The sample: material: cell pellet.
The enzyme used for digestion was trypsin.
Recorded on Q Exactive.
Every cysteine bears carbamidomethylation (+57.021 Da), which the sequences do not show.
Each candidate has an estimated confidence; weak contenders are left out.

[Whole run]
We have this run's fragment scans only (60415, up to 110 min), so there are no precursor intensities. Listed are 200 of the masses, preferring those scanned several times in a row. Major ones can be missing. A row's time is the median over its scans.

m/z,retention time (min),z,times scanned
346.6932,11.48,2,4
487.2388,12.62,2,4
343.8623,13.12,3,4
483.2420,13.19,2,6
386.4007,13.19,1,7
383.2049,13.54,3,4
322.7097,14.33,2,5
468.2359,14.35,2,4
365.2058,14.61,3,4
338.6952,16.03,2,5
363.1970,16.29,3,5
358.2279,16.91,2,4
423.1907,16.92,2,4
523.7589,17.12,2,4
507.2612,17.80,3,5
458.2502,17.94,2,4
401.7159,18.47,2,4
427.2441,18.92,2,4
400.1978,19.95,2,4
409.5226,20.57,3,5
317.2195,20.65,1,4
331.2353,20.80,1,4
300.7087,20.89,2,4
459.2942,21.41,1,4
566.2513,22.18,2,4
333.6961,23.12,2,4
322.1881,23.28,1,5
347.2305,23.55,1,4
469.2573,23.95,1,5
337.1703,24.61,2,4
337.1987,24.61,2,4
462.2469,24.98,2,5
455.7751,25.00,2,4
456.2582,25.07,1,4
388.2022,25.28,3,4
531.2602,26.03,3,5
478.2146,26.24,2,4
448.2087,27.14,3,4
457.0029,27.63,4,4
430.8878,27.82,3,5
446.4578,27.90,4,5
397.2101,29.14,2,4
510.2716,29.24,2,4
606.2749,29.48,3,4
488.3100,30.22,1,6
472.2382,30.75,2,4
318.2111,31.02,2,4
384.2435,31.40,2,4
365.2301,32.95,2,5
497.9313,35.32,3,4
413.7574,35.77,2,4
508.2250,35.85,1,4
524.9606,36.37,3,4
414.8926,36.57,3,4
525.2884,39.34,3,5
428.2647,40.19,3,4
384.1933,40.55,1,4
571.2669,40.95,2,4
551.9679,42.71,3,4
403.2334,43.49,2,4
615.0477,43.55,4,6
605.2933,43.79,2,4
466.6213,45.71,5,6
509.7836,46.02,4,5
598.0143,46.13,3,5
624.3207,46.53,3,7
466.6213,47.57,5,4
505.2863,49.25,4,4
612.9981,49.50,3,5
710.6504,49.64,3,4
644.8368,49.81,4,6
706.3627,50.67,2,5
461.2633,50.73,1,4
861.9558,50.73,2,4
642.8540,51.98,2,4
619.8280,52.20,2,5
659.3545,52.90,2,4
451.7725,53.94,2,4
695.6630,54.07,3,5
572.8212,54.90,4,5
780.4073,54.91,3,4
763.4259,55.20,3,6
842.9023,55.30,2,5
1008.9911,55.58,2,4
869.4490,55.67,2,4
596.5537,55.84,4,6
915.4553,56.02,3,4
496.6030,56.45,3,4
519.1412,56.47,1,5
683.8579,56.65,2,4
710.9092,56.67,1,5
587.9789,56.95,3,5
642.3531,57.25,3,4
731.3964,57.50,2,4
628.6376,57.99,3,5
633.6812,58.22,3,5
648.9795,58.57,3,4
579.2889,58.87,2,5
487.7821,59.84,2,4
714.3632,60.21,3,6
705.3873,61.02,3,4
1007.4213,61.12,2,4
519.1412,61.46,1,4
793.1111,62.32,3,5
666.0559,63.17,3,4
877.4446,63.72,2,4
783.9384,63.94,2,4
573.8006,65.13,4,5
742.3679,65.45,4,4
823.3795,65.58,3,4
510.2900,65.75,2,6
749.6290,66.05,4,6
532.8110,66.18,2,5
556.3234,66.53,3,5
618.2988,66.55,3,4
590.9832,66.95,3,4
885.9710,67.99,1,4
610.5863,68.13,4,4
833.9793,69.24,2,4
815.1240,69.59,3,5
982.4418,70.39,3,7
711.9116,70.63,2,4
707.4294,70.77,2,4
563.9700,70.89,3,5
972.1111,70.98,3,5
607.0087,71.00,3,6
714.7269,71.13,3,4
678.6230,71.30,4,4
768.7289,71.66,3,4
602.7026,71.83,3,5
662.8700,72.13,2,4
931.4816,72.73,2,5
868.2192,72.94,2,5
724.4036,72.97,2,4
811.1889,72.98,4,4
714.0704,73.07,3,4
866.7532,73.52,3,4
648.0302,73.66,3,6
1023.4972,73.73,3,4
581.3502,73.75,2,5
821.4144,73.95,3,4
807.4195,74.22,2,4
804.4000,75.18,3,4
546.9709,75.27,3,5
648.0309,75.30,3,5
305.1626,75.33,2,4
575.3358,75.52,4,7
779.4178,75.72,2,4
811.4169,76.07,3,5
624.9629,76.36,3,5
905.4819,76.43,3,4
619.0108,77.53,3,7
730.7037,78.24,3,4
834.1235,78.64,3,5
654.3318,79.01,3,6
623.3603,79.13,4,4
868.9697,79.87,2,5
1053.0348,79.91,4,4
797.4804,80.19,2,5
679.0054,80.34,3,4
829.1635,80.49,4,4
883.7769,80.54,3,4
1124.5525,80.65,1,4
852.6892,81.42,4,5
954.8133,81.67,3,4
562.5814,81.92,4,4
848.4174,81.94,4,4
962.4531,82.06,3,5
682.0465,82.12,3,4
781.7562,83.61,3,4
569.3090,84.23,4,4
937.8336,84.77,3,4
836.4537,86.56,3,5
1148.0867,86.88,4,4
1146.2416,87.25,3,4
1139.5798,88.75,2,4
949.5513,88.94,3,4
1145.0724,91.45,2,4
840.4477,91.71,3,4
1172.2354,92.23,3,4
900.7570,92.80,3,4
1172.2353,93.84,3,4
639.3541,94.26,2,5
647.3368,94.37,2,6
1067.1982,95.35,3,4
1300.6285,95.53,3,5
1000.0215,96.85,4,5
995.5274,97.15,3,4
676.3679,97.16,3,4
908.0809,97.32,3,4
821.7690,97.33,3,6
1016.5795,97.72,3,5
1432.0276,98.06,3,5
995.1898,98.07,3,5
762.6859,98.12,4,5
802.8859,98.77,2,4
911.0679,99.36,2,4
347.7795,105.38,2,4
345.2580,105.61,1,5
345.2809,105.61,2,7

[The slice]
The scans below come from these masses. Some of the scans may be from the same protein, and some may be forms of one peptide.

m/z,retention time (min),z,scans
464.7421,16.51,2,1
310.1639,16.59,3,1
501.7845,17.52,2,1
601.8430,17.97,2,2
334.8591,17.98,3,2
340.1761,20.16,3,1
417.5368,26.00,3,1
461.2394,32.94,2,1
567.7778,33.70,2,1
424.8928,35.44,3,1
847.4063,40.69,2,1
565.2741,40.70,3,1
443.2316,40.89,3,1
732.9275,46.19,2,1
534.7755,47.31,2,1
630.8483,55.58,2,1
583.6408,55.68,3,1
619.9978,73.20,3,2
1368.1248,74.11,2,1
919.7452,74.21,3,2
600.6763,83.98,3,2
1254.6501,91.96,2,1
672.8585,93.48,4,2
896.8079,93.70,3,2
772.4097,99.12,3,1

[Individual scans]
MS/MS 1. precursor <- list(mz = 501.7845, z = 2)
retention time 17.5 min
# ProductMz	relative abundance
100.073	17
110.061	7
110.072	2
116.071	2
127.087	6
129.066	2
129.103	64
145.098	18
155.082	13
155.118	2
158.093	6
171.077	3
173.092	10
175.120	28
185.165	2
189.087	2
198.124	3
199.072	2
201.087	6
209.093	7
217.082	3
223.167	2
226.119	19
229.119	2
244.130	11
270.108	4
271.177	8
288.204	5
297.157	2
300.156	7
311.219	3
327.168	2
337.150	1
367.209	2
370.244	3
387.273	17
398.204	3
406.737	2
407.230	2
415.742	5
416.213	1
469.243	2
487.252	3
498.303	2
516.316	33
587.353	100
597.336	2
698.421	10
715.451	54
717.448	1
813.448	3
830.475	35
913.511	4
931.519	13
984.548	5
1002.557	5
Match: ATDKAEVIR (prob. 99%)
Source protein: PTS sugar transporter subunit IIA (FUT82_06375, A0A0B7GQQ6, Treponema phagedenis)
Peak labels: 145.098 (a2) | 155.082 (b2-H2O) | 158.093 (y1-NH3) | 173.092 (b2) | 175.120 (y1) | 189.087 (int. TD-CO) | 199.072 (int. TD-H2O) | 201.087 (int. AE) | 217.082 (int. TD) | 229.119 (int. EV) | 244.130 (b5^2) | 270.108 (b3-H2O) | 271.177 (y2-NH3) | 288.204 (y2) | 300.156 (int. AEV) | 370.244 (y3-NH3) | 387.273 (y3) | 398.204 (b4-H2O) | 406.737 (y7-H2O^2) | 407.230 (y7-NH3^2) | 415.742 (y7^2) | 416.213 (b4) | 469.243 (b5-H2O) | 487.252 (b5) | 498.303 (y4-H2O) | 516.316 (y4) | 587.353 (y5) | 698.421 (y6-NH3) | 715.451 (y6) | 813.448 (y7-NH3) | 830.475 (y7) | 913.511 (y8-H2O) | 931.519 (y8) | 1002.557 (p)

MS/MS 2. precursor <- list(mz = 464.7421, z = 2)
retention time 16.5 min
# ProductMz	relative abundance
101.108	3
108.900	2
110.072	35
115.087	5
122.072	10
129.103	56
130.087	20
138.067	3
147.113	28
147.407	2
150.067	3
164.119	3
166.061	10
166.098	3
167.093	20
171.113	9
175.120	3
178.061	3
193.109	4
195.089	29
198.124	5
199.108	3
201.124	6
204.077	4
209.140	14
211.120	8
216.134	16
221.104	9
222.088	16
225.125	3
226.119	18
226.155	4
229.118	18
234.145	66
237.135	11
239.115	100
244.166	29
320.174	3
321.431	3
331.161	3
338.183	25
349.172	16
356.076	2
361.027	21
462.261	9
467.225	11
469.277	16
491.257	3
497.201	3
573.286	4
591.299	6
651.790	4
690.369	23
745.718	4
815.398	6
Match: THVEIDSK (prob. 99%)
Source protein: Serine hydroxymethyltransferase (glyA, A0A0B7GS79, Treponema phagedenis)
Peak labels: 101.108 (immonium K) | 110.072 (immonium H) | 129.103 (y1-H2O) | 130.087 (y1-NH3) | 147.113 (y1) | 201.124 (int. VE-CO) | 209.140 (int. HV-CO) | 211.120 (a2) | 216.134 (y2-H2O) | 221.104 (b2-H2O) | 229.118 (int. VE) | 234.145 (y2) | 237.135 (int. HV) | 239.115 (b2) | 320.174 (b3-H2O) | 331.161 (y3-H2O) | 338.183 (b3) | 349.172 (y3) | 462.261 (y4) | 467.225 (b4) | 573.286 (y5-H2O) | 591.299 (y5) | 690.369 (y6)

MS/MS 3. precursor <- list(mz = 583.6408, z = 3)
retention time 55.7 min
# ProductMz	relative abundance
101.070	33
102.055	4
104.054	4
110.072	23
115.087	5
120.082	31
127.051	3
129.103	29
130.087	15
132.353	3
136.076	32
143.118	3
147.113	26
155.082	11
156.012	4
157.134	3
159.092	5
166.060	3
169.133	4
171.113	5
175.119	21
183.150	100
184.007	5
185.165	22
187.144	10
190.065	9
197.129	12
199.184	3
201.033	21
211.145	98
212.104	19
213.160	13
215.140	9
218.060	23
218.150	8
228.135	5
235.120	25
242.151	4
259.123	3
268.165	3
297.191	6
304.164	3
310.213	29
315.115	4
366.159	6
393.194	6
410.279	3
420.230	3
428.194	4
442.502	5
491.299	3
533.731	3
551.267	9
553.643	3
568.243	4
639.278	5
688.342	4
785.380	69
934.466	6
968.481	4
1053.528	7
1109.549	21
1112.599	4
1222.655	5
Match: GCPLVLGGPLPHMMAAK (prob. 99%)
Source protein: Serine hydroxymethyltransferase (glyA, A0A0B7GS79, Treponema phagedenis)
Peak labels: 104.054 (immonium M) | 110.072 (immonium H) | 129.103 (y1-H2O) | 130.087 (y1-NH3) | 147.113 (y1) | 190.065 (a2) | 212.104 (int. GGP) | 218.060 (b2) | 218.150 (y2) | 228.135 (int. LGG) | 268.165 (int. GPL) | 310.213 (int. PLV) | 315.115 (b3) | 366.159 (int. PHM) | 393.194 (y7^2) | 420.230 (y4) | 428.194 (b4) | 551.267 (y5) | 639.278 (int. PHMMAA) | 785.380 (y7) | 1109.549 (y11) | 1222.655 (y12)

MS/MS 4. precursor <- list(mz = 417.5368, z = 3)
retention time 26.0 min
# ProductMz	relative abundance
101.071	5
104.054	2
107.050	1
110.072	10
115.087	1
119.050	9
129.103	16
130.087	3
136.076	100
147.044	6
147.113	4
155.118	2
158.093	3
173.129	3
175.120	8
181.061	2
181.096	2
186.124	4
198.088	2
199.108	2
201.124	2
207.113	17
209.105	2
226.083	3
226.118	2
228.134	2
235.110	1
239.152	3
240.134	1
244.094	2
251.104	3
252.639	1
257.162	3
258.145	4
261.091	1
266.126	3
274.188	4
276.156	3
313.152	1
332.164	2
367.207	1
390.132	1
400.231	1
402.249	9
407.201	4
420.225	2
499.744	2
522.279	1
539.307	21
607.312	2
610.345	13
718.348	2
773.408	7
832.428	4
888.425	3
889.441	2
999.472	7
Match: AYQDYAHQVR (prob. 99%)
Source protein: Serine hydroxymethyltransferase (glyA, A0A0B7GS79, Treponema phagedenis)
Peak labels: 101.071 (immonium Q) | 110.072 (immonium H) | 136.076 (immonium Y) | 158.093 (y1-NH3) | 175.120 (y1) | 207.113 (a2) | 209.105 (int. AH) | 228.134 (int. QV) | 235.110 (b2) | 244.094 (int. QD) | 257.162 (y2-NH3) | 266.126 (int. HQ) | 274.188 (y2) | 402.249 (y3) | 499.744 (y8-H2O^2) | 522.279 (y4-NH3) | 539.307 (y4) | 610.345 (y5) | 773.408 (y6) | 999.472 (y8-NH3)
Looks chimeric with: YGKAPQSIMEK (3+, m/z 417.89): 147.113 (y1) | 276.156 (y2) | 407.201 (y3) | 420.225 (b4) | 607.312 (y5) | 832.428 (y7)

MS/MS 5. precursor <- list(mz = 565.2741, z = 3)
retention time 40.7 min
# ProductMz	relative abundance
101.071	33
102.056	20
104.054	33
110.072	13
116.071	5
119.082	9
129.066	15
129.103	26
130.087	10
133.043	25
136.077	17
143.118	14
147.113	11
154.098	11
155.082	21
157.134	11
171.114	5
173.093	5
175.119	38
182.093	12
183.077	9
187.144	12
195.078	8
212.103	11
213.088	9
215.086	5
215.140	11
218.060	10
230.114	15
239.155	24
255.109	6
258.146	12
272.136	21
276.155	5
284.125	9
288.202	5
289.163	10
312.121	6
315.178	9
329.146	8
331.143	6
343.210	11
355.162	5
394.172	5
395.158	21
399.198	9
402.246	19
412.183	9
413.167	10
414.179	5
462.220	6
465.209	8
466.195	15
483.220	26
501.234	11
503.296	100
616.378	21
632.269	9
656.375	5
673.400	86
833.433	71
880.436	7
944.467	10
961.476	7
Match: QAETAMTQCGITLNR (prob. 99%)
Source protein: Serine hydroxymethyltransferase (glyA, A0A0B7GS79, Treponema phagedenis)
Peak labels: 101.071 (a1) | 102.056 (immonium E) | 104.054 (immonium M) | 133.043 (immonium C(cam)) | 143.118 (int. GI-CO) | 155.082 (int. TA-H2O) | 171.114 (int. GI) | 173.093 (int. TA) | 175.119 (y1) | 182.093 (b2-H2O) | 183.077 (b2-NH3) | 187.144 (int. IT-CO) | 212.103 (int. TQ-H2O) | 215.140 (int. IT) | 218.060 (int. CG) | 230.114 (int. TQ) | 272.136 (y2-NH3) | 289.163 (y2) | 312.121 (b3-NH3) | 329.146 (b3) | 331.143 (int. CGI) | 402.246 (y3) | 412.183 (b4-H2O) | 413.167 (b4-NH3) | 483.220 (b5-H2O) | 501.234 (b5) | 503.296 (y4) | 616.378 (y5) | 632.269 (b6) | 656.375 (y6-NH3) | 673.400 (y6) | 833.433 (y7) | 944.467 (y8-NH3)

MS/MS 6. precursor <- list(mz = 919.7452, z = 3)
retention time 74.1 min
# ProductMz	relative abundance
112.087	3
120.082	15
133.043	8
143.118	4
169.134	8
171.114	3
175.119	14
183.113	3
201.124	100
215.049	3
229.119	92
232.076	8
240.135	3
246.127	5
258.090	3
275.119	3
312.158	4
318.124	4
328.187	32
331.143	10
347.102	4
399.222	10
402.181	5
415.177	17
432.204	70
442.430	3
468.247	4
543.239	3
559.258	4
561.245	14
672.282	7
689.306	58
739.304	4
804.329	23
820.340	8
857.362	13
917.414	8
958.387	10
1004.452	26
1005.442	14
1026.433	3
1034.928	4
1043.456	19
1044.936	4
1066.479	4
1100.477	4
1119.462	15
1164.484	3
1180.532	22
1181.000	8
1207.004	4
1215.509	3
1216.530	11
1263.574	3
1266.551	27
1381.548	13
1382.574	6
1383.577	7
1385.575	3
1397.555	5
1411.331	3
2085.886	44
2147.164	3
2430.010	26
Match: DLVACIGISDNPVDFDSLDQEPCR + a sodium ion in place of a proton (+21.982 Da) (site open) (prob. 90%)
Source protein: PTS sugar transporter subunit IIA (FUT82_06375, A0A0B7GQQ6, Treponema phagedenis)
Peak labels: 112.087 (immonium R-NH3) | 120.082 (immonium F) | 133.043 (immonium C(cam)) | 143.118 (int. VA-CO) | 171.114 (int. VA) | 175.119 (y1) | 201.124 (a2) | 229.119 (b2) | 232.076 (int. AC) | 258.090 (int. PC) | 312.158 (int. PVD) | 318.124 (y2-NH3) | 328.187 (b3) | 331.143 (int. VAC) | 399.222 (b4) | 402.181 (int. ACIG) | 415.177 (y3-NH3) | 432.204 (y3) | 543.239 (y4-H2O) | 559.258 (b5) | 561.245 (y4) | 672.282 (y5-NH3) | 689.306 (y5) | 804.329 (y6) | 917.414 (y7) | 958.387 (y16^2) | 1004.452 (y8) | 1034.928 (y18-NH3^2) | 1043.456 (y18^2) | 1066.479 (b10) | 1119.462 (y9) | 1180.532 (b11) | 1207.004 (y21-NH3^2) | 1215.509 (y21^2) | 1266.551 (y10) | 1381.548 (y11) | 2085.886 (y18) | 2430.010 (y21)

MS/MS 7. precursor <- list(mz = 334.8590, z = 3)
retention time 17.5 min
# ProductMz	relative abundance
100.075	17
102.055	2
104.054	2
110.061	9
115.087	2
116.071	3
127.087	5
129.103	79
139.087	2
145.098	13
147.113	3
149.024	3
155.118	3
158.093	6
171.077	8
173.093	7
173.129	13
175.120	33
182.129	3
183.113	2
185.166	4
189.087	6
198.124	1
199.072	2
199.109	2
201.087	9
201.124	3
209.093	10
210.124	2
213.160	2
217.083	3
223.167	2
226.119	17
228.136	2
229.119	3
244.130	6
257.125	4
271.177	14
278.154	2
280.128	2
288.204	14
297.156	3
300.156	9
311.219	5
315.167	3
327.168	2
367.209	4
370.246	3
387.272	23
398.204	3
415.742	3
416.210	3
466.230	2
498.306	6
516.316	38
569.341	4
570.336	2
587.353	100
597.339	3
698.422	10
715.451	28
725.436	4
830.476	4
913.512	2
The same neutral mass as scan 1, at another charge and at about the same time. Shared peaks include that scan's y1, y2, y3, y4, y5, y6, y7 and y7^2.
Match: ATDKAEVIR (prob. 99%)
Source protein: PTS sugar transporter subunit IIA (FUT82_06375, A0A0B7GQQ6, Treponema phagedenis)
Peak labels: 102.055 (immonium E) | 145.098 (a2) | 158.093 (y1-NH3) | 173.093 (b2) | 175.120 (y1) | 185.166 (int. VI-CO) | 189.087 (int. TD-CO) | 199.072 (int. TD-H2O) | 201.087 (int. AE) | 201.124 (int. EV-CO) | 213.160 (int. VI) | 217.083 (int. TD) | 229.119 (int. EV) | 244.130 (b5^2) | 271.177 (y2-NH3) | 288.204 (y2) | 300.156 (int. AEV) | 315.167 (int. DKA) | 370.246 (y3-NH3) | 387.272 (y3) | 398.204 (b4-H2O) | 415.742 (y7^2) | 498.306 (y4-H2O) | 516.316 (y4) | 569.341 (y5-H2O) | 587.353 (y5) | 698.422 (y6-NH3) | 715.451 (y6) | 830.476 (y7) | 913.512 (y8-H2O)

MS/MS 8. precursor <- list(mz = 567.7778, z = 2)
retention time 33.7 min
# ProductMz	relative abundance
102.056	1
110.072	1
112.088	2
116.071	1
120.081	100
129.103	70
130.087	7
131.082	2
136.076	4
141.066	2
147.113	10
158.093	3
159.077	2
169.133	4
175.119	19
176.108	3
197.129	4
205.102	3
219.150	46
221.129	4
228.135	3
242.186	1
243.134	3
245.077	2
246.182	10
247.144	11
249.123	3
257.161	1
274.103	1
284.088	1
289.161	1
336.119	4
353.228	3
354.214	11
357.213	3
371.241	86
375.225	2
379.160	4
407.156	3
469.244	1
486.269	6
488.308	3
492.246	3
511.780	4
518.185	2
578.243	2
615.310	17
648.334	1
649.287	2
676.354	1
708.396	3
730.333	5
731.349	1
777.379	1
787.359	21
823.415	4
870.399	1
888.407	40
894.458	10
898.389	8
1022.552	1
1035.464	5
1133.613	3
Match: VFTGDEDPVR (prob. 99%)
Source protein: Serine hydroxymethyltransferase (glyA, A0A0B7GS79, Treponema phagedenis)
Peak labels: 102.056 (immonium E) | 112.088 (immonium R-NH3) | 120.081 (immonium F) | 131.082 (int. TG-CO) | 141.066 (int. TG-H2O) | 158.093 (y1-NH3) | 159.077 (int. TG) | 169.133 (int. PV-CO) | 175.119 (y1) | 197.129 (int. PV) | 219.150 (a2) | 221.129 (int. FT-CO) | 245.077 (int. DE) | 247.144 (b2) | 249.123 (int. FT) | 257.161 (y2-NH3) | 274.103 (int. TGD) | 353.228 (y3-H2O) | 354.214 (y3-NH3) | 371.241 (y3) | 469.244 (y4-NH3) | 486.269 (y4) | 615.310 (y5) | 649.287 (b6) | 730.333 (y6) | 787.359 (y7) | 870.399 (y8-H2O) | 888.407 (y8)

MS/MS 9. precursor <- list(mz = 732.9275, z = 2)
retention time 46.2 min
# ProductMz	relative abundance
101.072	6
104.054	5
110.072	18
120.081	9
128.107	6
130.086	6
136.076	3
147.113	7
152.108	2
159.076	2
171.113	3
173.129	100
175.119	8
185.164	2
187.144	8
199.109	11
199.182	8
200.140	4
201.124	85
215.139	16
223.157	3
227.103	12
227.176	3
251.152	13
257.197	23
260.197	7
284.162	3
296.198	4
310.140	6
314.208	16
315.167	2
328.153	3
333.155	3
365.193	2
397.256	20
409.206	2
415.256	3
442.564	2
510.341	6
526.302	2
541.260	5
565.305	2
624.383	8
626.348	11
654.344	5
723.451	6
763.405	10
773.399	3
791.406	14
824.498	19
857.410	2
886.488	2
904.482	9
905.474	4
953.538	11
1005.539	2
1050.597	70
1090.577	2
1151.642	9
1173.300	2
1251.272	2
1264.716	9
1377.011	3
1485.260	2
Match: TVLTPETVNLHLK (prob. 99%)
Source protein: PTS sugar transporter subunit IIA (FUT82_06375, A0A0B7GQQ6, Treponema phagedenis)
Peak labels: 110.072 (immonium H) | 130.086 (y1-NH3) | 147.113 (y1) | 171.113 (int. TP-CO) | 173.129 (a2) | 187.144 (int. LT-CO) | 199.109 (int. TP) | 201.124 (b2) | 215.139 (int. LT) | 223.157 (int. LH-CO) | 227.103 (int. PE) | 251.152 (int. LH) | 260.197 (y2) | 296.198 (b3-H2O) | 310.140 (int. TPE-H2O) | 314.208 (b3) | 315.167 (int. TVN) | 328.153 (int. TPE) | 365.193 (int. NLH) | 397.256 (y3) | 415.256 (b4) | 510.341 (y4) | 541.260 (int. PETVN) | 624.383 (y5) | 654.344 (int. PETVNL) | 723.451 (y6) | 824.498 (y7) | 953.538 (y8) | 1050.597 (y9) | 1151.642 (y10) | 1264.716 (y11)

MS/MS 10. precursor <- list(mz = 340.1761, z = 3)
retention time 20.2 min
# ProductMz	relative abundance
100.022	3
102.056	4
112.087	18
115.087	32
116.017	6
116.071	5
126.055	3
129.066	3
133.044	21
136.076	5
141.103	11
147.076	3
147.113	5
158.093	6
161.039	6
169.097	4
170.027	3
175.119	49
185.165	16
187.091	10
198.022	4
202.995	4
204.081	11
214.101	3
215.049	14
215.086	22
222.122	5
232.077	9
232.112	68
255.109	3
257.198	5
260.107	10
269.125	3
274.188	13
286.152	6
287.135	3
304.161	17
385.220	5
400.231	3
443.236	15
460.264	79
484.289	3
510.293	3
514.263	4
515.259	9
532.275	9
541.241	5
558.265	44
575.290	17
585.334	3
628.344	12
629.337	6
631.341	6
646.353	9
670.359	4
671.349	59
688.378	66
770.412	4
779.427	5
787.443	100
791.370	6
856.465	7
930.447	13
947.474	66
Match: ACVLDRER (prob. 99%)
Source protein: PTS sugar transporter subunit IIA (FUT82_06375, A0A0B7GQQ6, Treponema phagedenis)
Peak labels: 102.056 (immonium E) | 112.087 (immonium R-NH3) | 133.044 (immonium C(cam)) | 158.093 (y1-NH3) | 175.119 (y1) | 204.081 (a2) | 222.122 (y3-NH3^2) | 232.077 (b2) | 232.112 (int. CV-CO) | 260.107 (int. CV) | 286.152 (y2-H2O) | 287.135 (y2-NH3) | 304.161 (y2) | 385.220 (y6-H2O^2) | 443.236 (y3-NH3) | 460.264 (y3) | 484.289 (int. VLDR) | 514.263 (int. LDRE) | 541.241 (b5-H2O) | 558.265 (y4-NH3) | 575.290 (y4) | 670.359 (y5-H2O) | 671.349 (y5-NH3) | 688.378 (y5) | 770.412 (y6-NH3) | 787.443 (y6) | 930.447 (y7-NH3) | 947.474 (y7)

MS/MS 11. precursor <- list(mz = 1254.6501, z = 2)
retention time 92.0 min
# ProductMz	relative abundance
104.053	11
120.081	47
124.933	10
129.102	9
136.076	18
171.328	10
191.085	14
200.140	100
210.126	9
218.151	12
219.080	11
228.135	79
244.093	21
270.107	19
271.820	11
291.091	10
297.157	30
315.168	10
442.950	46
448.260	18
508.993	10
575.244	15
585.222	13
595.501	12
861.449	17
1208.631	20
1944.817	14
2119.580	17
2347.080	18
Match: NISMENINTALVAYLANLDMVAK (prob. 90%)
Source protein: Serine hydroxymethyltransferase (glyA, A0A0B7GS79, Treponema phagedenis)
Peak labels: 104.053 (immonium M) | 129.102 (y1-H2O) | 136.076 (immonium Y) | 191.085 (int. SM-CO) | 200.140 (a2) | 210.126 (b2-H2O) | 218.151 (y2) | 219.080 (int. SM) | 228.135 (b2) | 244.093 (int. EN) | 297.157 (b3-H2O) | 315.168 (b3) | 448.260 (y4) | 575.244 (b5) | 861.449 (y8) | 1208.631 (y11)

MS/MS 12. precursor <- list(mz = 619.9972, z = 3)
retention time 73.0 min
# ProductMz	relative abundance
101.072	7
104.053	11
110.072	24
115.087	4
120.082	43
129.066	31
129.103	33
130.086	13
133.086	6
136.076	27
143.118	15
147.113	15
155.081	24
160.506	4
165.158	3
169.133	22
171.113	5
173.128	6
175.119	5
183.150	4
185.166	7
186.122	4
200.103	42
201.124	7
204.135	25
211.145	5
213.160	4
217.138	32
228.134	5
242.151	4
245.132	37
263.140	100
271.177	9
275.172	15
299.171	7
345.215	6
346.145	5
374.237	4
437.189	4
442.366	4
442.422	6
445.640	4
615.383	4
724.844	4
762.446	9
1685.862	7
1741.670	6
Match: AGAVLMVDMAHFAGLVAGK (prob. 99%)
Source protein: Serine hydroxymethyltransferase (glyA, A0A0B7GS79, Treponema phagedenis)
Peak labels: 101.072 (a2) | 104.053 (immonium M) | 110.072 (immonium H) | 120.082 (immonium F) | 129.066 (b2) | 129.103 (y1-H2O) | 130.086 (y1-NH3) | 147.113 (y1) | 186.122 (y2-H2O) | 200.103 (b3) | 204.135 (y2) | 228.134 (int. GAV) | 242.151 (int. AGL) | 271.177 (a4) | 275.172 (y3) | 299.171 (b4) | 346.145 (int. MVD) | 374.237 (y4) | 615.383 (y7) | 762.446 (y8)

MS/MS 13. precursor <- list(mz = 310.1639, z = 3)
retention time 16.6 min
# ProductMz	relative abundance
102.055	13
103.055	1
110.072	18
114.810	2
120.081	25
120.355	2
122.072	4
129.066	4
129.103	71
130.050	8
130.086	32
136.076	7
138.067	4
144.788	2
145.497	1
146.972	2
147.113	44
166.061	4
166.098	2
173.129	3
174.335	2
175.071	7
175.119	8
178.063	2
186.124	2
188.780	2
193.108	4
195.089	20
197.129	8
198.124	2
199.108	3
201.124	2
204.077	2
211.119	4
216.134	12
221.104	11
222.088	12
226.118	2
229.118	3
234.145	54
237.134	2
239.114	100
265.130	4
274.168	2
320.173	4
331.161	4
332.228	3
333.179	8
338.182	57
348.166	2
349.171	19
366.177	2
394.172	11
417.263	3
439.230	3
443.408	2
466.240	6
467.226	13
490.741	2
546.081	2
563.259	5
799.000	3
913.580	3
The same neutral mass as scan 2, in a different charge state and at about the same time. Recurring here: scan 2's b2, b3, b4, y1, y2 and y3.
Match: THVEIDSK (prob. 99%)
Source protein: Serine hydroxymethyltransferase (glyA, A0A0B7GS79, Treponema phagedenis)
Peak labels: 102.055 (immonium E) | 110.072 (immonium H) | 129.103 (y1-H2O) | 130.086 (y1-NH3) | 147.113 (y1) | 201.124 (int. VE-CO) | 211.119 (a2) | 216.134 (y2-H2O) | 221.104 (b2-H2O) | 229.118 (int. VE) | 234.145 (y2) | 237.134 (int. HV) | 239.114 (b2) | 320.173 (b3-H2O) | 331.161 (y3-H2O) | 338.182 (b3) | 348.166 (int. HVE-H2O) | 349.171 (y3) | 366.177 (int. HVE) | 439.230 (a4) | 467.226 (b4)

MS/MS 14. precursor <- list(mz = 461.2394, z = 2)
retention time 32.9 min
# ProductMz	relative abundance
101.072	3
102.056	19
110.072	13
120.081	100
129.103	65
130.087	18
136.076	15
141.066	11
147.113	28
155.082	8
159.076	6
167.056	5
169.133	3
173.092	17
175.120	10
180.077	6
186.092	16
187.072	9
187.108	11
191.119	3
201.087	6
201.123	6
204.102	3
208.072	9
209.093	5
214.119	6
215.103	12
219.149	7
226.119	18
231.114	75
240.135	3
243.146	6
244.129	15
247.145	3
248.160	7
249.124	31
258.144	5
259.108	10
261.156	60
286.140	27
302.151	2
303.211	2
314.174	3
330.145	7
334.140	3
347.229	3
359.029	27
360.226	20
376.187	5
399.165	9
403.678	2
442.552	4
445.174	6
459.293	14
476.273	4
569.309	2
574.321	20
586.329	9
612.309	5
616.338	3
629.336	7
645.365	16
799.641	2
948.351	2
Match: EFADVVNK (prob. 99%)
Source protein: Serine hydroxymethyltransferase (glyA, A0A0B7GS79, Treponema phagedenis)
Peak labels: 102.056 (a1) | 120.081 (immonium F) | 129.103 (y1-H2O) | 130.087 (y1-NH3) | 147.113 (y1) | 159.076 (int. AD-CO) | 187.072 (int. AD) | 187.108 (int. DV-CO) | 214.119 (int. VN) | 215.103 (int. DV) | 243.146 (y2-H2O) | 244.129 (y2-NH3) | 249.124 (a2) | 259.108 (b2-H2O) | 261.156 (y2) | 286.140 (int. ADV) | 314.174 (y6-H2O^2) | 330.145 (b3-H2O) | 334.140 (int. FAD) | 360.226 (y3) | 445.174 (b4-H2O) | 459.293 (y4) | 574.321 (y5) | 645.365 (y6)

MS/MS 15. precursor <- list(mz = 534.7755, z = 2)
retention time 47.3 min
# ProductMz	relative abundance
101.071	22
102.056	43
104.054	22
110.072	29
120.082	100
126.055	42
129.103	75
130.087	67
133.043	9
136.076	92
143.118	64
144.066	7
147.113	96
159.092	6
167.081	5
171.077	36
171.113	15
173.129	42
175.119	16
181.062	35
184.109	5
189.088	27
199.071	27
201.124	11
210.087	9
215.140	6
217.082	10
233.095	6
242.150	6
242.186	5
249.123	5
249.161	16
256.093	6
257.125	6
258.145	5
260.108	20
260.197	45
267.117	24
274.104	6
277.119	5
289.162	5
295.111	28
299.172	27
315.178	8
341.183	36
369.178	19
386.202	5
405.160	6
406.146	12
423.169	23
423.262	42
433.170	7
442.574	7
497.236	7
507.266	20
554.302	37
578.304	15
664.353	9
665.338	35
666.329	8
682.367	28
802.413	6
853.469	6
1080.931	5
Match: ESGLQMYLK (prob. 99%)
Source protein: Serine hydroxymethyltransferase (glyA, A0A0B7GS79, Treponema phagedenis)
Peak labels: 101.071 (immonium Q) | 102.056 (a1) | 104.054 (immonium M) | 129.103 (y1-H2O) | 130.087 (y1-NH3) | 136.076 (immonium Y) | 143.118 (int. GL-CO) | 147.113 (y1) | 171.113 (int. GL) | 189.088 (a2) | 199.071 (b2-H2O) | 217.082 (b2) | 242.150 (int. LQ) | 242.186 (y2-H2O) | 256.093 (b3-H2O) | 258.145 (int. SGL) | 260.108 (int. QM) | 260.197 (y2) | 267.117 (int. MY-CO) | 274.104 (b3) | 295.111 (int. MY) | 299.172 (int. GLQ) | 369.178 (b4-H2O) | 386.202 (int. SGLQ) | 423.169 (int. QMY) | 423.262 (y3) | 497.236 (b5-H2O) | 554.302 (y4) | 665.338 (y5-NH3) | 682.367 (y5)

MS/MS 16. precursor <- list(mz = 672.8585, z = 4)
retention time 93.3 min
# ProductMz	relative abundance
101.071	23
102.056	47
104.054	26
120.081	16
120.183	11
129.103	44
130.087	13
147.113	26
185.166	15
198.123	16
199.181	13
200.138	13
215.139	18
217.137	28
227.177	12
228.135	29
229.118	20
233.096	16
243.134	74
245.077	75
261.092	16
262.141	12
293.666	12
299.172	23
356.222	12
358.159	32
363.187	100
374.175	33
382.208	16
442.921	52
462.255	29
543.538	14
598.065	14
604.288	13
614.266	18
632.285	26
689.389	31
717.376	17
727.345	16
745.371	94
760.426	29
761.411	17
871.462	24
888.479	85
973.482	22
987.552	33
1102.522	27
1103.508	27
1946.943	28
Match: GTSKEEIIDELLEMLVQANLVTDK (prob. 99%)
Source protein: PTS sugar transporter subunit IIA (FUT82_06375, A0A0B7GQQ6, Treponema phagedenis)
Peak labels: 101.071 (immonium Q) | 102.056 (immonium E) | 104.054 (immonium M) | 129.103 (y1-H2O) | 130.087 (y1-NH3) | 147.113 (y1) | 199.181 (int. II-CO) | 200.138 (int. VQ-CO) | 215.139 (int. EI-CO) | 227.177 (int. II) | 228.135 (int. VQ) | 229.118 (int. ID) | 233.096 (int. EM-CO) | 243.134 (int. EI) | 245.077 (int. DE) | 261.092 (int. EM) | 262.141 (y2) | 299.172 (int. VQA) | 358.159 (int. IDE) | 363.187 (y3) | 374.175 (int. LEM) | 462.255 (y4) | 614.266 (b6-H2O) | 632.285 (b6) | 689.389 (y6) | 717.376 (a7) | 745.371 (b7) | 760.426 (y7) | 871.462 (y8-NH3) | 888.479 (y8) | 973.482 (b9) | 987.552 (y9) | 1102.522 (b10)

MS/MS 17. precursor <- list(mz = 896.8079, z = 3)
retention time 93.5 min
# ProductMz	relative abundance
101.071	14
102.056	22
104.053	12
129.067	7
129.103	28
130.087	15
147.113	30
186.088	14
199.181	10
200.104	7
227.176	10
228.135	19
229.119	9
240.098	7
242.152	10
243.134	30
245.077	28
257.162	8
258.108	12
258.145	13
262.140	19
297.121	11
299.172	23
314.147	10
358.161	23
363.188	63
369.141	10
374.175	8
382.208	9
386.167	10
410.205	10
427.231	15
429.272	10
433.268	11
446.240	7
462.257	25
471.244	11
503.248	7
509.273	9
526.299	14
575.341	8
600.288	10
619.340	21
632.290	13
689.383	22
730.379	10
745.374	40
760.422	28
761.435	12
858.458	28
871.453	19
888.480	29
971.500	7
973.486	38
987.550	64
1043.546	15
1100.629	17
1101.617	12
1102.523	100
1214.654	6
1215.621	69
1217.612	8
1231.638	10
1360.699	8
The same neutral mass as scan 16, in a different charge state and at about the same time. The peaks in common include scan 16's y1, y2, y3, y4, y6, y7, y8 and y9.
Match: GTSKEEIIDELLEMLVQANLVTDK (prob. 99%)
Source protein: PTS sugar transporter subunit IIA (FUT82_06375, A0A0B7GQQ6, Treponema phagedenis)
Peak labels: 101.071 (immonium Q) | 102.056 (immonium E) | 104.053 (immonium M) | 129.103 (y1-H2O) | 130.087 (y1-NH3) | 147.113 (y1) | 186.088 (int. AN) | 199.181 (int. II-CO) | 200.104 (int. QA) | 227.176 (int. II) | 228.135 (int. VQ) | 229.119 (int. ID) | 243.134 (int. EI) | 245.077 (int. DE) | 258.145 (int. KE) | 262.140 (y2) | 299.172 (int. VQA) | 314.147 (int. QAN) | 358.161 (int. IDE) | 363.188 (y3) | 374.175 (int. LEM) | 427.231 (int. QANL) | 462.257 (y4) | 471.244 (int. EIID) | 503.248 (b5) | 575.341 (y5) | 632.290 (b6) | 689.383 (y6) | 745.374 (b7) | 760.422 (y7) | 858.458 (b8) | 871.453 (y8-NH3) | 888.480 (y8) | 973.486 (b9) | 987.550 (y9) | 1100.629 (y10) | 1102.523 (b10) | 1214.654 (y11-NH3) | 1215.621 (b11)

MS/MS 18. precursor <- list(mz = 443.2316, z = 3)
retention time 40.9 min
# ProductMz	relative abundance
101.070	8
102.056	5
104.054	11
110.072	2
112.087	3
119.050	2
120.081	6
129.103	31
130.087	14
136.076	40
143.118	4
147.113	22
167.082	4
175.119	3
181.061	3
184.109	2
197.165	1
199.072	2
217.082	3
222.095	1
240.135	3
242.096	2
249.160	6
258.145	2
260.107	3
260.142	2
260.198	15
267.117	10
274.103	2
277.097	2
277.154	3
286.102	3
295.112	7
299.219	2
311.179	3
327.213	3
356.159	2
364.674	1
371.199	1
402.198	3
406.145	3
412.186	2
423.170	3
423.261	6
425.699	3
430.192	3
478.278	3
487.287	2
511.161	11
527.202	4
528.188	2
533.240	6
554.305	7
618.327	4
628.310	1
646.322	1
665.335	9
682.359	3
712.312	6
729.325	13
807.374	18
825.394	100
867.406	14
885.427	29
Compared with scan 15, the neutral mass is about 259.14 Da heavier. The peaks in common include scan 15's y1, y2, y3, y4 and y5. Moved by the same mass: scan 15's b3 to 533.240 (b5 here).
Match: MKESGLQMYLK (prob. 99%)
Source protein: Serine hydroxymethyltransferase (glyA, A0A0B7GS79, Treponema phagedenis)
Peak labels: 101.070 (immonium Q) | 102.056 (immonium E) | 104.054 (immonium M) | 129.103 (y1-H2O) | 130.087 (y1-NH3) | 136.076 (immonium Y) | 147.113 (y1) | 240.135 (int. SGL-H2O) | 258.145 (int. SGL) | 260.142 (b2) | 260.198 (y2) | 274.103 (int. ESG) | 402.198 (int. KESG) | 423.170 (int. QMY) | 423.261 (y3) | 533.240 (b5) | 554.305 (y4) | 618.327 (a6) | 628.310 (b6-H2O) | 646.322 (b6) | 665.335 (y5-NH3) | 682.359 (y5)

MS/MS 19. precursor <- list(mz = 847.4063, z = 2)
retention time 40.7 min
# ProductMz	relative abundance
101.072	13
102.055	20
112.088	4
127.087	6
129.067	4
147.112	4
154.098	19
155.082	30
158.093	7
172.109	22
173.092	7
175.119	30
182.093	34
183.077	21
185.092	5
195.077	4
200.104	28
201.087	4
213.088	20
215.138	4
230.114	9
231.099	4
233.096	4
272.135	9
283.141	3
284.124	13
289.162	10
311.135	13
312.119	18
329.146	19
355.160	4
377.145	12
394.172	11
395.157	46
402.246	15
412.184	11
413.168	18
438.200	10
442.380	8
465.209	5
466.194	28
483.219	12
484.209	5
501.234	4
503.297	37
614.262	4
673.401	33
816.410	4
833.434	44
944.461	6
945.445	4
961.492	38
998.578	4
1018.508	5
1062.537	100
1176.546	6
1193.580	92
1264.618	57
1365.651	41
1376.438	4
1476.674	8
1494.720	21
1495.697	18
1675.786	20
The same neutral mass as scan 5, in a different charge state and at about the same time. Shared peaks include scan 5's b3, b5, y1, y2, y3, y4, y6 and y7.
Match: QAETAMTQCGITLNR (prob. 99%)
Source protein: Serine hydroxymethyltransferase (glyA, A0A0B7GS79, Treponema phagedenis)
Peak labels: 101.072 (a1) | 102.055 (immonium E) | 112.088 (immonium R-NH3) | 155.082 (int. TA-H2O) | 158.093 (y1-NH3) | 172.109 (a2) | 173.092 (int. TA) | 175.119 (y1) | 182.093 (b2-H2O) | 183.077 (b2-NH3) | 200.104 (b2) | 201.087 (int. AE) | 213.088 (int. ET-H2O) | 215.138 (int. IT) | 230.114 (int. TQ) | 231.099 (int. ET) | 233.096 (int. MT) | 272.135 (y2-NH3) | 289.162 (y2) | 311.135 (b3-H2O) | 312.119 (b3-NH3) | 329.146 (b3) | 402.246 (y3) | 412.184 (b4-H2O) | 413.168 (b4-NH3) | 483.219 (b5-H2O) | 484.209 (b5-NH3) | 501.234 (b5) | 503.297 (y4) | 614.262 (b6-H2O) | 673.401 (y6) | 816.410 (y7-NH3) | 833.434 (y7) | 944.461 (y8-NH3) | 961.492 (y8) | 1062.537 (y9) | 1176.546 (y10-NH3) | 1193.580 (y10) | 1264.618 (y11) | 1365.651 (y12) | 1494.720 (y13)

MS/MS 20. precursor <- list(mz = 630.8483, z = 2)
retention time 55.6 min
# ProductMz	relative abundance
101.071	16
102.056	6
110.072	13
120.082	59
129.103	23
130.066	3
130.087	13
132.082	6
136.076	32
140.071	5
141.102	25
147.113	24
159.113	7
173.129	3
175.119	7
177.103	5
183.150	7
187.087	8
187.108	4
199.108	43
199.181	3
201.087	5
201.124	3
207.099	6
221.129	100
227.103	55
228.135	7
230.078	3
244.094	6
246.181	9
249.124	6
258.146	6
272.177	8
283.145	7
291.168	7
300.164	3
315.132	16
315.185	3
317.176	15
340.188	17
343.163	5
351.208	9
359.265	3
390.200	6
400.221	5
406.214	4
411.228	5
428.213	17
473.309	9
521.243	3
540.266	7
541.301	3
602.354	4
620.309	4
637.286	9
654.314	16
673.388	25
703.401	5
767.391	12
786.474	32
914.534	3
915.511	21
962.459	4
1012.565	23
Match: TFPEIAENIVK (prob. 99%)
Source protein: Serine hydroxymethyltransferase (glyA, A0A0B7GS79, Treponema phagedenis)
Peak labels: 102.056 (immonium E) | 120.082 (immonium F) | 129.103 (y1-H2O) | 130.087 (y1-NH3) | 147.113 (y1) | 221.129 (a2) | 246.181 (y2) | 249.124 (b2) | 315.132 (int. AEN) | 340.188 (int. PEI) | 359.265 (y3) | 428.213 (int. IAEN) | 473.309 (y4) | 540.266 (int. PEIAE) | 602.354 (y5) | 654.314 (int. PEIAEN) | 673.388 (y6) | 786.474 (y7) | 915.511 (y8) | 1012.565 (y9)

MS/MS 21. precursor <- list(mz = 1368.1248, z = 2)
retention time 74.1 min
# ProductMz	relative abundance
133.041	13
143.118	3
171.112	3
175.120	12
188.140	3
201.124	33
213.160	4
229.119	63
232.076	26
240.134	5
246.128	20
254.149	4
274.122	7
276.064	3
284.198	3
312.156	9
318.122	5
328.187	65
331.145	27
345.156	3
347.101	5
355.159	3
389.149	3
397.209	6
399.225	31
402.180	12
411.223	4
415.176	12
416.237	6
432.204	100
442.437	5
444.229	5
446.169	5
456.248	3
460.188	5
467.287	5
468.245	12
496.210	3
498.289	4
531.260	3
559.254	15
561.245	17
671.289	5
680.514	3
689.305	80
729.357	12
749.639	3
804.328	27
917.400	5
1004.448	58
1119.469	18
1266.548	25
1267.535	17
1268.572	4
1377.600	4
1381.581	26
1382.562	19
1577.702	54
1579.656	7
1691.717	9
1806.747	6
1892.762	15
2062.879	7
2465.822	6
Relative to scan 6, the neutral mass is about 21.98 Da lighter. Shared peaks include scan 6's y3, y4, y5, y6, y7, y8, y9 and y10.
Match: DLVACIGISDNPVDFDSLDQEPCR (prob. 99%)
Source protein: PTS sugar transporter subunit IIA (FUT82_06375, A0A0B7GQQ6, Treponema phagedenis)
Peak labels: 143.118 (int. VA-CO) | 171.112 (int. VA) | 175.120 (y1) | 201.124 (a2) | 213.160 (int. LV) | 229.119 (b2) | 232.076 (int. AC) | 246.128 (int. CI-CO) | 274.122 (int. CI) | 284.198 (int. LVA) | 312.156 (int. PVD) | 318.122 (y2-NH3) | 328.187 (b3) | 331.145 (int. VAC) | 355.159 (int. QEP) | 399.225 (b4) | 402.180 (int. ACIG) | 415.176 (y3-NH3) | 432.204 (y3) | 444.229 (int. LVAC) | 531.260 (a5) | 559.254 (b5) | 561.245 (y4) | 671.289 (y5-H2O) | 689.305 (y5) | 729.357 (b7) | 804.328 (y6) | 917.400 (y7) | 1004.448 (y8) | 1119.469 (y9) | 1266.548 (y10) | 1381.581 (y11) | 1577.702 (y13) | 1691.717 (y14) | 1806.747 (y15)

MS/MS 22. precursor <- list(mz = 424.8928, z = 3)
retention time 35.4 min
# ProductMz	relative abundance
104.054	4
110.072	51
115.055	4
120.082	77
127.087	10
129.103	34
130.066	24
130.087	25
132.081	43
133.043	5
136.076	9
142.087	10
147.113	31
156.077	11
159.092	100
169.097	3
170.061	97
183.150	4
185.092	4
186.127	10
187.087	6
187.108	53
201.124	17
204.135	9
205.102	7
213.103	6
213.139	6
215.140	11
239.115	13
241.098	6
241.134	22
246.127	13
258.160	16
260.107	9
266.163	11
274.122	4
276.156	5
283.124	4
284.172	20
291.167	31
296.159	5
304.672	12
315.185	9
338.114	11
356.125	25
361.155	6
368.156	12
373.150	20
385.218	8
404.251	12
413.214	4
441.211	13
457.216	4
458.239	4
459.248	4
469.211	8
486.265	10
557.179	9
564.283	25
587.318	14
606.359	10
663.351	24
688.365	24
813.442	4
Match: WADIVTTTTHK (prob. 99%)
Source protein: Serine hydroxymethyltransferase (glyA, A0A0B7GS79, Treponema phagedenis)
Peak labels: 110.072 (immonium H) | 129.103 (y1-H2O) | 130.087 (y1-NH3) | 147.113 (y1) | 159.092 (immonium W) | 266.163 (y2-H2O) | 284.172 (y2) | 373.150 (b3) | 385.218 (y3) | 441.211 (int. TTTH) | 486.265 (y4) | 587.318 (y5) | 688.365 (y6)
Looks chimeric with: WVCLSGK (2+, m/z 425.22): 204.135 (y2) | 291.167 (y3) | 404.251 (y4) | 564.283 (y5) | 663.351 (y6)

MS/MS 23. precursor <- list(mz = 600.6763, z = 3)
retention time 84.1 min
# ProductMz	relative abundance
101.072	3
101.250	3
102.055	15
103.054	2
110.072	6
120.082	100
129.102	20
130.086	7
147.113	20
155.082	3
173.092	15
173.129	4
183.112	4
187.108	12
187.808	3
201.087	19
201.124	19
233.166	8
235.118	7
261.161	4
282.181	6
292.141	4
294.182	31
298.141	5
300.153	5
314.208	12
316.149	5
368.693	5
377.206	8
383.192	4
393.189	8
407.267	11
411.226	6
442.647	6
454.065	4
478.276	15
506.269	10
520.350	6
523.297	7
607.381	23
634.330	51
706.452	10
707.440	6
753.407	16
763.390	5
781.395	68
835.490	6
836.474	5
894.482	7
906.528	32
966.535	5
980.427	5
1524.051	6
Match: TGPHLQFLAEVSLLFK (prob. 99%)
Source protein: PTS sugar transporter subunit IIA (FUT82_06375, A0A0B7GQQ6, Treponema phagedenis)
Peak labels: 101.072 (immonium Q) | 102.055 (immonium E) | 110.072 (immonium H) | 120.082 (immonium F) | 129.102 (y1-H2O) | 130.086 (y1-NH3) | 147.113 (y1) | 155.082 (int. GP) | 173.092 (int. AE-CO) | 173.129 (int. SL-CO) | 183.112 (int. SL-H2O) | 187.108 (int. VS) | 201.087 (int. AE) | 201.124 (int. SL) | 233.166 (int. FL-CO) | 235.118 (int. PH) | 261.161 (int. FL) | 292.141 (int. GPH) | 294.182 (y2) | 298.141 (int. EVS-H2O) | 300.153 (int. AEV) | 314.208 (int. SLL) | 316.149 (int. EVS) | 393.189 (b4) | 407.267 (y3) | 478.276 (a5) | 506.269 (b5) | 520.350 (y4) | 607.381 (y5) | 634.330 (b6) | 706.452 (y6) | 753.407 (a7) | 763.390 (b7-H2O) | 781.395 (b7) | 835.490 (y7) | 894.482 (b8) | 906.528 (y8)

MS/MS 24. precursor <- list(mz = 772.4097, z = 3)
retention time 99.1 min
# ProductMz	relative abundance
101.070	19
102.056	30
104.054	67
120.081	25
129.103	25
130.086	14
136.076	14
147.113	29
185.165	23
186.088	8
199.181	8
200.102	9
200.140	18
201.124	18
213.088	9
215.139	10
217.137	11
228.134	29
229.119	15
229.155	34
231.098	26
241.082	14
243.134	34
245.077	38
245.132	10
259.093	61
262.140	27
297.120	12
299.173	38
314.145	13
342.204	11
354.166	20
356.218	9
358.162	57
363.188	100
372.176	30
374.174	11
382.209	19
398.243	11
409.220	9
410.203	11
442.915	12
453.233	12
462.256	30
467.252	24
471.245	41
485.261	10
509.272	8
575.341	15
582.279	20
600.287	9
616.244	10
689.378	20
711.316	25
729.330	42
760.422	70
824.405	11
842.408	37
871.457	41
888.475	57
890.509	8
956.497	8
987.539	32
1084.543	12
Compared with scan 17, the neutral mass is about 373.19 Da lighter. Shared peaks include scan 17's y2, y3, y4, y5, y6, y7, y8 and y9. Moved by the same mass: that scan's b6 to 259.093 (b2 here), b7 to 372.176 (b3 here), b8 to 485.261 (b4 here), b9 to 600.287 (b5 here), b10 to 729.330 (b6 here).
Match: EEIIDELLEMLVQANLVTDK (prob. 99%)
Source protein: PTS sugar transporter subunit IIA (FUT82_06375, A0A0B7GQQ6, Treponema phagedenis)
Peak labels: 101.070 (immonium Q) | 102.056 (a1) | 104.054 (immonium M) | 129.103 (y1-H2O) | 130.086 (y1-NH3) | 147.113 (y1) | 186.088 (int. AN) | 200.102 (int. QA) | 200.140 (int. VQ-CO) | 201.124 (int. VT) | 215.139 (int. EI-CO) | 217.137 (int. ML-CO) | 228.134 (int. VQ) | 229.119 (int. ID) | 231.098 (a2) | 241.082 (b2-H2O) | 243.134 (int. EI) | 245.077 (int. DE) | 245.132 (int. ML) | 259.093 (b2) | 262.140 (y2) | 299.173 (int. VQA) | 314.145 (int. QAN) | 342.204 (int. IID) | 354.166 (b3-H2O) | 356.218 (int. EII) | 358.162 (int. IDE) | 363.188 (y3) | 372.176 (b3) | 374.174 (int. LEM) | 398.243 (int. ANLV) | 462.256 (y4) | 467.252 (b4-H2O) | 471.245 (int. EIID) | 485.261 (b4) | 575.341 (y5) | 582.279 (b5-H2O) | 600.287 (b5) | 689.378 (y6) | 711.316 (b6-H2O) | 729.330 (b6) | 760.422 (y7) | 824.405 (b7-H2O) | 842.408 (b7) | 871.457 (y8-NH3) | 888.475 (y8) | 987.539 (y9) | 1084.543 (b9)

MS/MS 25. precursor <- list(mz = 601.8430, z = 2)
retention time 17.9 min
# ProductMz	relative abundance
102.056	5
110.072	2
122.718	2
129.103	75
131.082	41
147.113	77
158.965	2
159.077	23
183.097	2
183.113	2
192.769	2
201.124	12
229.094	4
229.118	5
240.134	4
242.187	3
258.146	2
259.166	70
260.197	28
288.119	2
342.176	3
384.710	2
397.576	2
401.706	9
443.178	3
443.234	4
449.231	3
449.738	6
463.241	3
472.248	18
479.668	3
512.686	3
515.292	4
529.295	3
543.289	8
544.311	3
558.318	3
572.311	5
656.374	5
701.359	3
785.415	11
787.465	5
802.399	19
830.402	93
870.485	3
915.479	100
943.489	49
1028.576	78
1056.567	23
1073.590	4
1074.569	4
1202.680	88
Match: SAEKREEILK (prob. 99%)
Source protein: PTS sugar transporter subunit IIA (FUT82_06375, A0A0B7GQQ6, Treponema phagedenis)
Peak labels: 102.056 (immonium E) | 129.103 (y1-H2O) | 131.082 (a2) | 147.113 (y1) | 159.077 (b2) | 240.134 (int. EK-H2O) | 242.187 (y2-H2O) | 258.146 (int. EK) | 260.197 (y2) | 288.119 (b3) | 342.176 (b6-H2O^2) | 463.241 (b8-H2O^2) | 472.248 (b8^2) | 543.289 (int. EKRE) | 558.318 (y9^2) | 572.311 (b5) | 701.359 (b6) | 787.465 (y6) | 830.402 (b7) | 943.489 (b8) | 1028.576 (a9) | 1056.567 (b9) | 1202.680 (p)

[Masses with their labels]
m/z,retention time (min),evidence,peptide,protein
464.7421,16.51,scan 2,THVEIDSK,glyA
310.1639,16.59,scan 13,THVEIDSK,glyA
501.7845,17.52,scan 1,ATDKAEVIR,PTS sugar transporter subunit IIA (A0A0B7GQQ6)
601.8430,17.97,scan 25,SAEKREEILK,PTS sugar transporter subunit IIA (A0A0B7GQQ6)
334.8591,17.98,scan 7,ATDKAEVIR,PTS sugar transporter subunit IIA (A0A0B7GQQ6)
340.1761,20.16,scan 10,ACVLDRER,PTS sugar transporter subunit IIA (A0A0B7GQQ6)
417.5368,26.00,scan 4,AYQDYAHQVR,glyA
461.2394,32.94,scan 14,EFADVVNK,glyA
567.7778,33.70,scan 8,VFTGDEDPVR,glyA
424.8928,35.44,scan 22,WADIVTTTTHK,glyA
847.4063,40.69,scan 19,QAETAMTQCGITLNR,glyA
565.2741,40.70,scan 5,QAETAMTQCGITLNR,glyA
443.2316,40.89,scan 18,MKESGLQMYLK,glyA
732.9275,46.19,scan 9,TVLTPETVNLHLK,PTS sugar transporter subunit IIA (A0A0B7GQQ6)
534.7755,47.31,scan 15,ESGLQMYLK,glyA
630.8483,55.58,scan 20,TFPEIAENIVK,glyA
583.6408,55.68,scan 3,GCPLVLGGPLPHMMAAK,glyA
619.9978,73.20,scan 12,AGAVLMVDMAHFAGLVAGK,glyA
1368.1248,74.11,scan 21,DLVACIGISDNPVDFDSLDQEPCR,PTS sugar transporter subunit IIA (A0A0B7GQQ6)
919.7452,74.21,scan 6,DLVACIGISDNPVDFDSLDQEPCR with a sodium ion in place of a proton (+21.982 Da) (unlocalised),PTS sugar transporter subunit IIA (A0A0B7GQQ6)
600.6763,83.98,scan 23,TGPHLQFLAEVSLLFK,PTS sugar transporter subunit IIA (A0A0B7GQQ6)
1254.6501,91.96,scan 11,NISMENINTALVAYLANLDMVAK,glyA
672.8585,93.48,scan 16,GTSKEEIIDELLEMLVQANLVTDK,PTS sugar transporter subunit IIA (A0A0B7GQQ6)
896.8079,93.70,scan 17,GTSKEEIIDELLEMLVQANLVTDK,PTS sugar transporter subunit IIA (A0A0B7GQQ6)
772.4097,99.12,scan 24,EEIIDELLEMLVQANLVTDK,PTS sugar transporter subunit IIA (A0A0B7GQQ6)

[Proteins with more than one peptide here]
- Scans 1, 6, 7, 9, 10, 16, 17, 21, 23, 24 and 25: 8 peptides of PTS sugar transporter subunit IIA (FUT82_06375, A0A0B7GQQ6, Treponema phagedenis). These scans cover residues 5-41, 46-53, 75-98 and 110-144 of its 148 residues.
- Scans 2, 3, 4, 5, 8, 11, 12, 13, 14, 15, 18, 19, 20 and 22: 12 peptides of Serine hydroxymethyltransferase (glyA, A0A0B7GS79, Treponema phagedenis). These scans cover residues 1-45, 249-288, 303-327, 338-347, 387-401 and 461-468 of its 501 residues.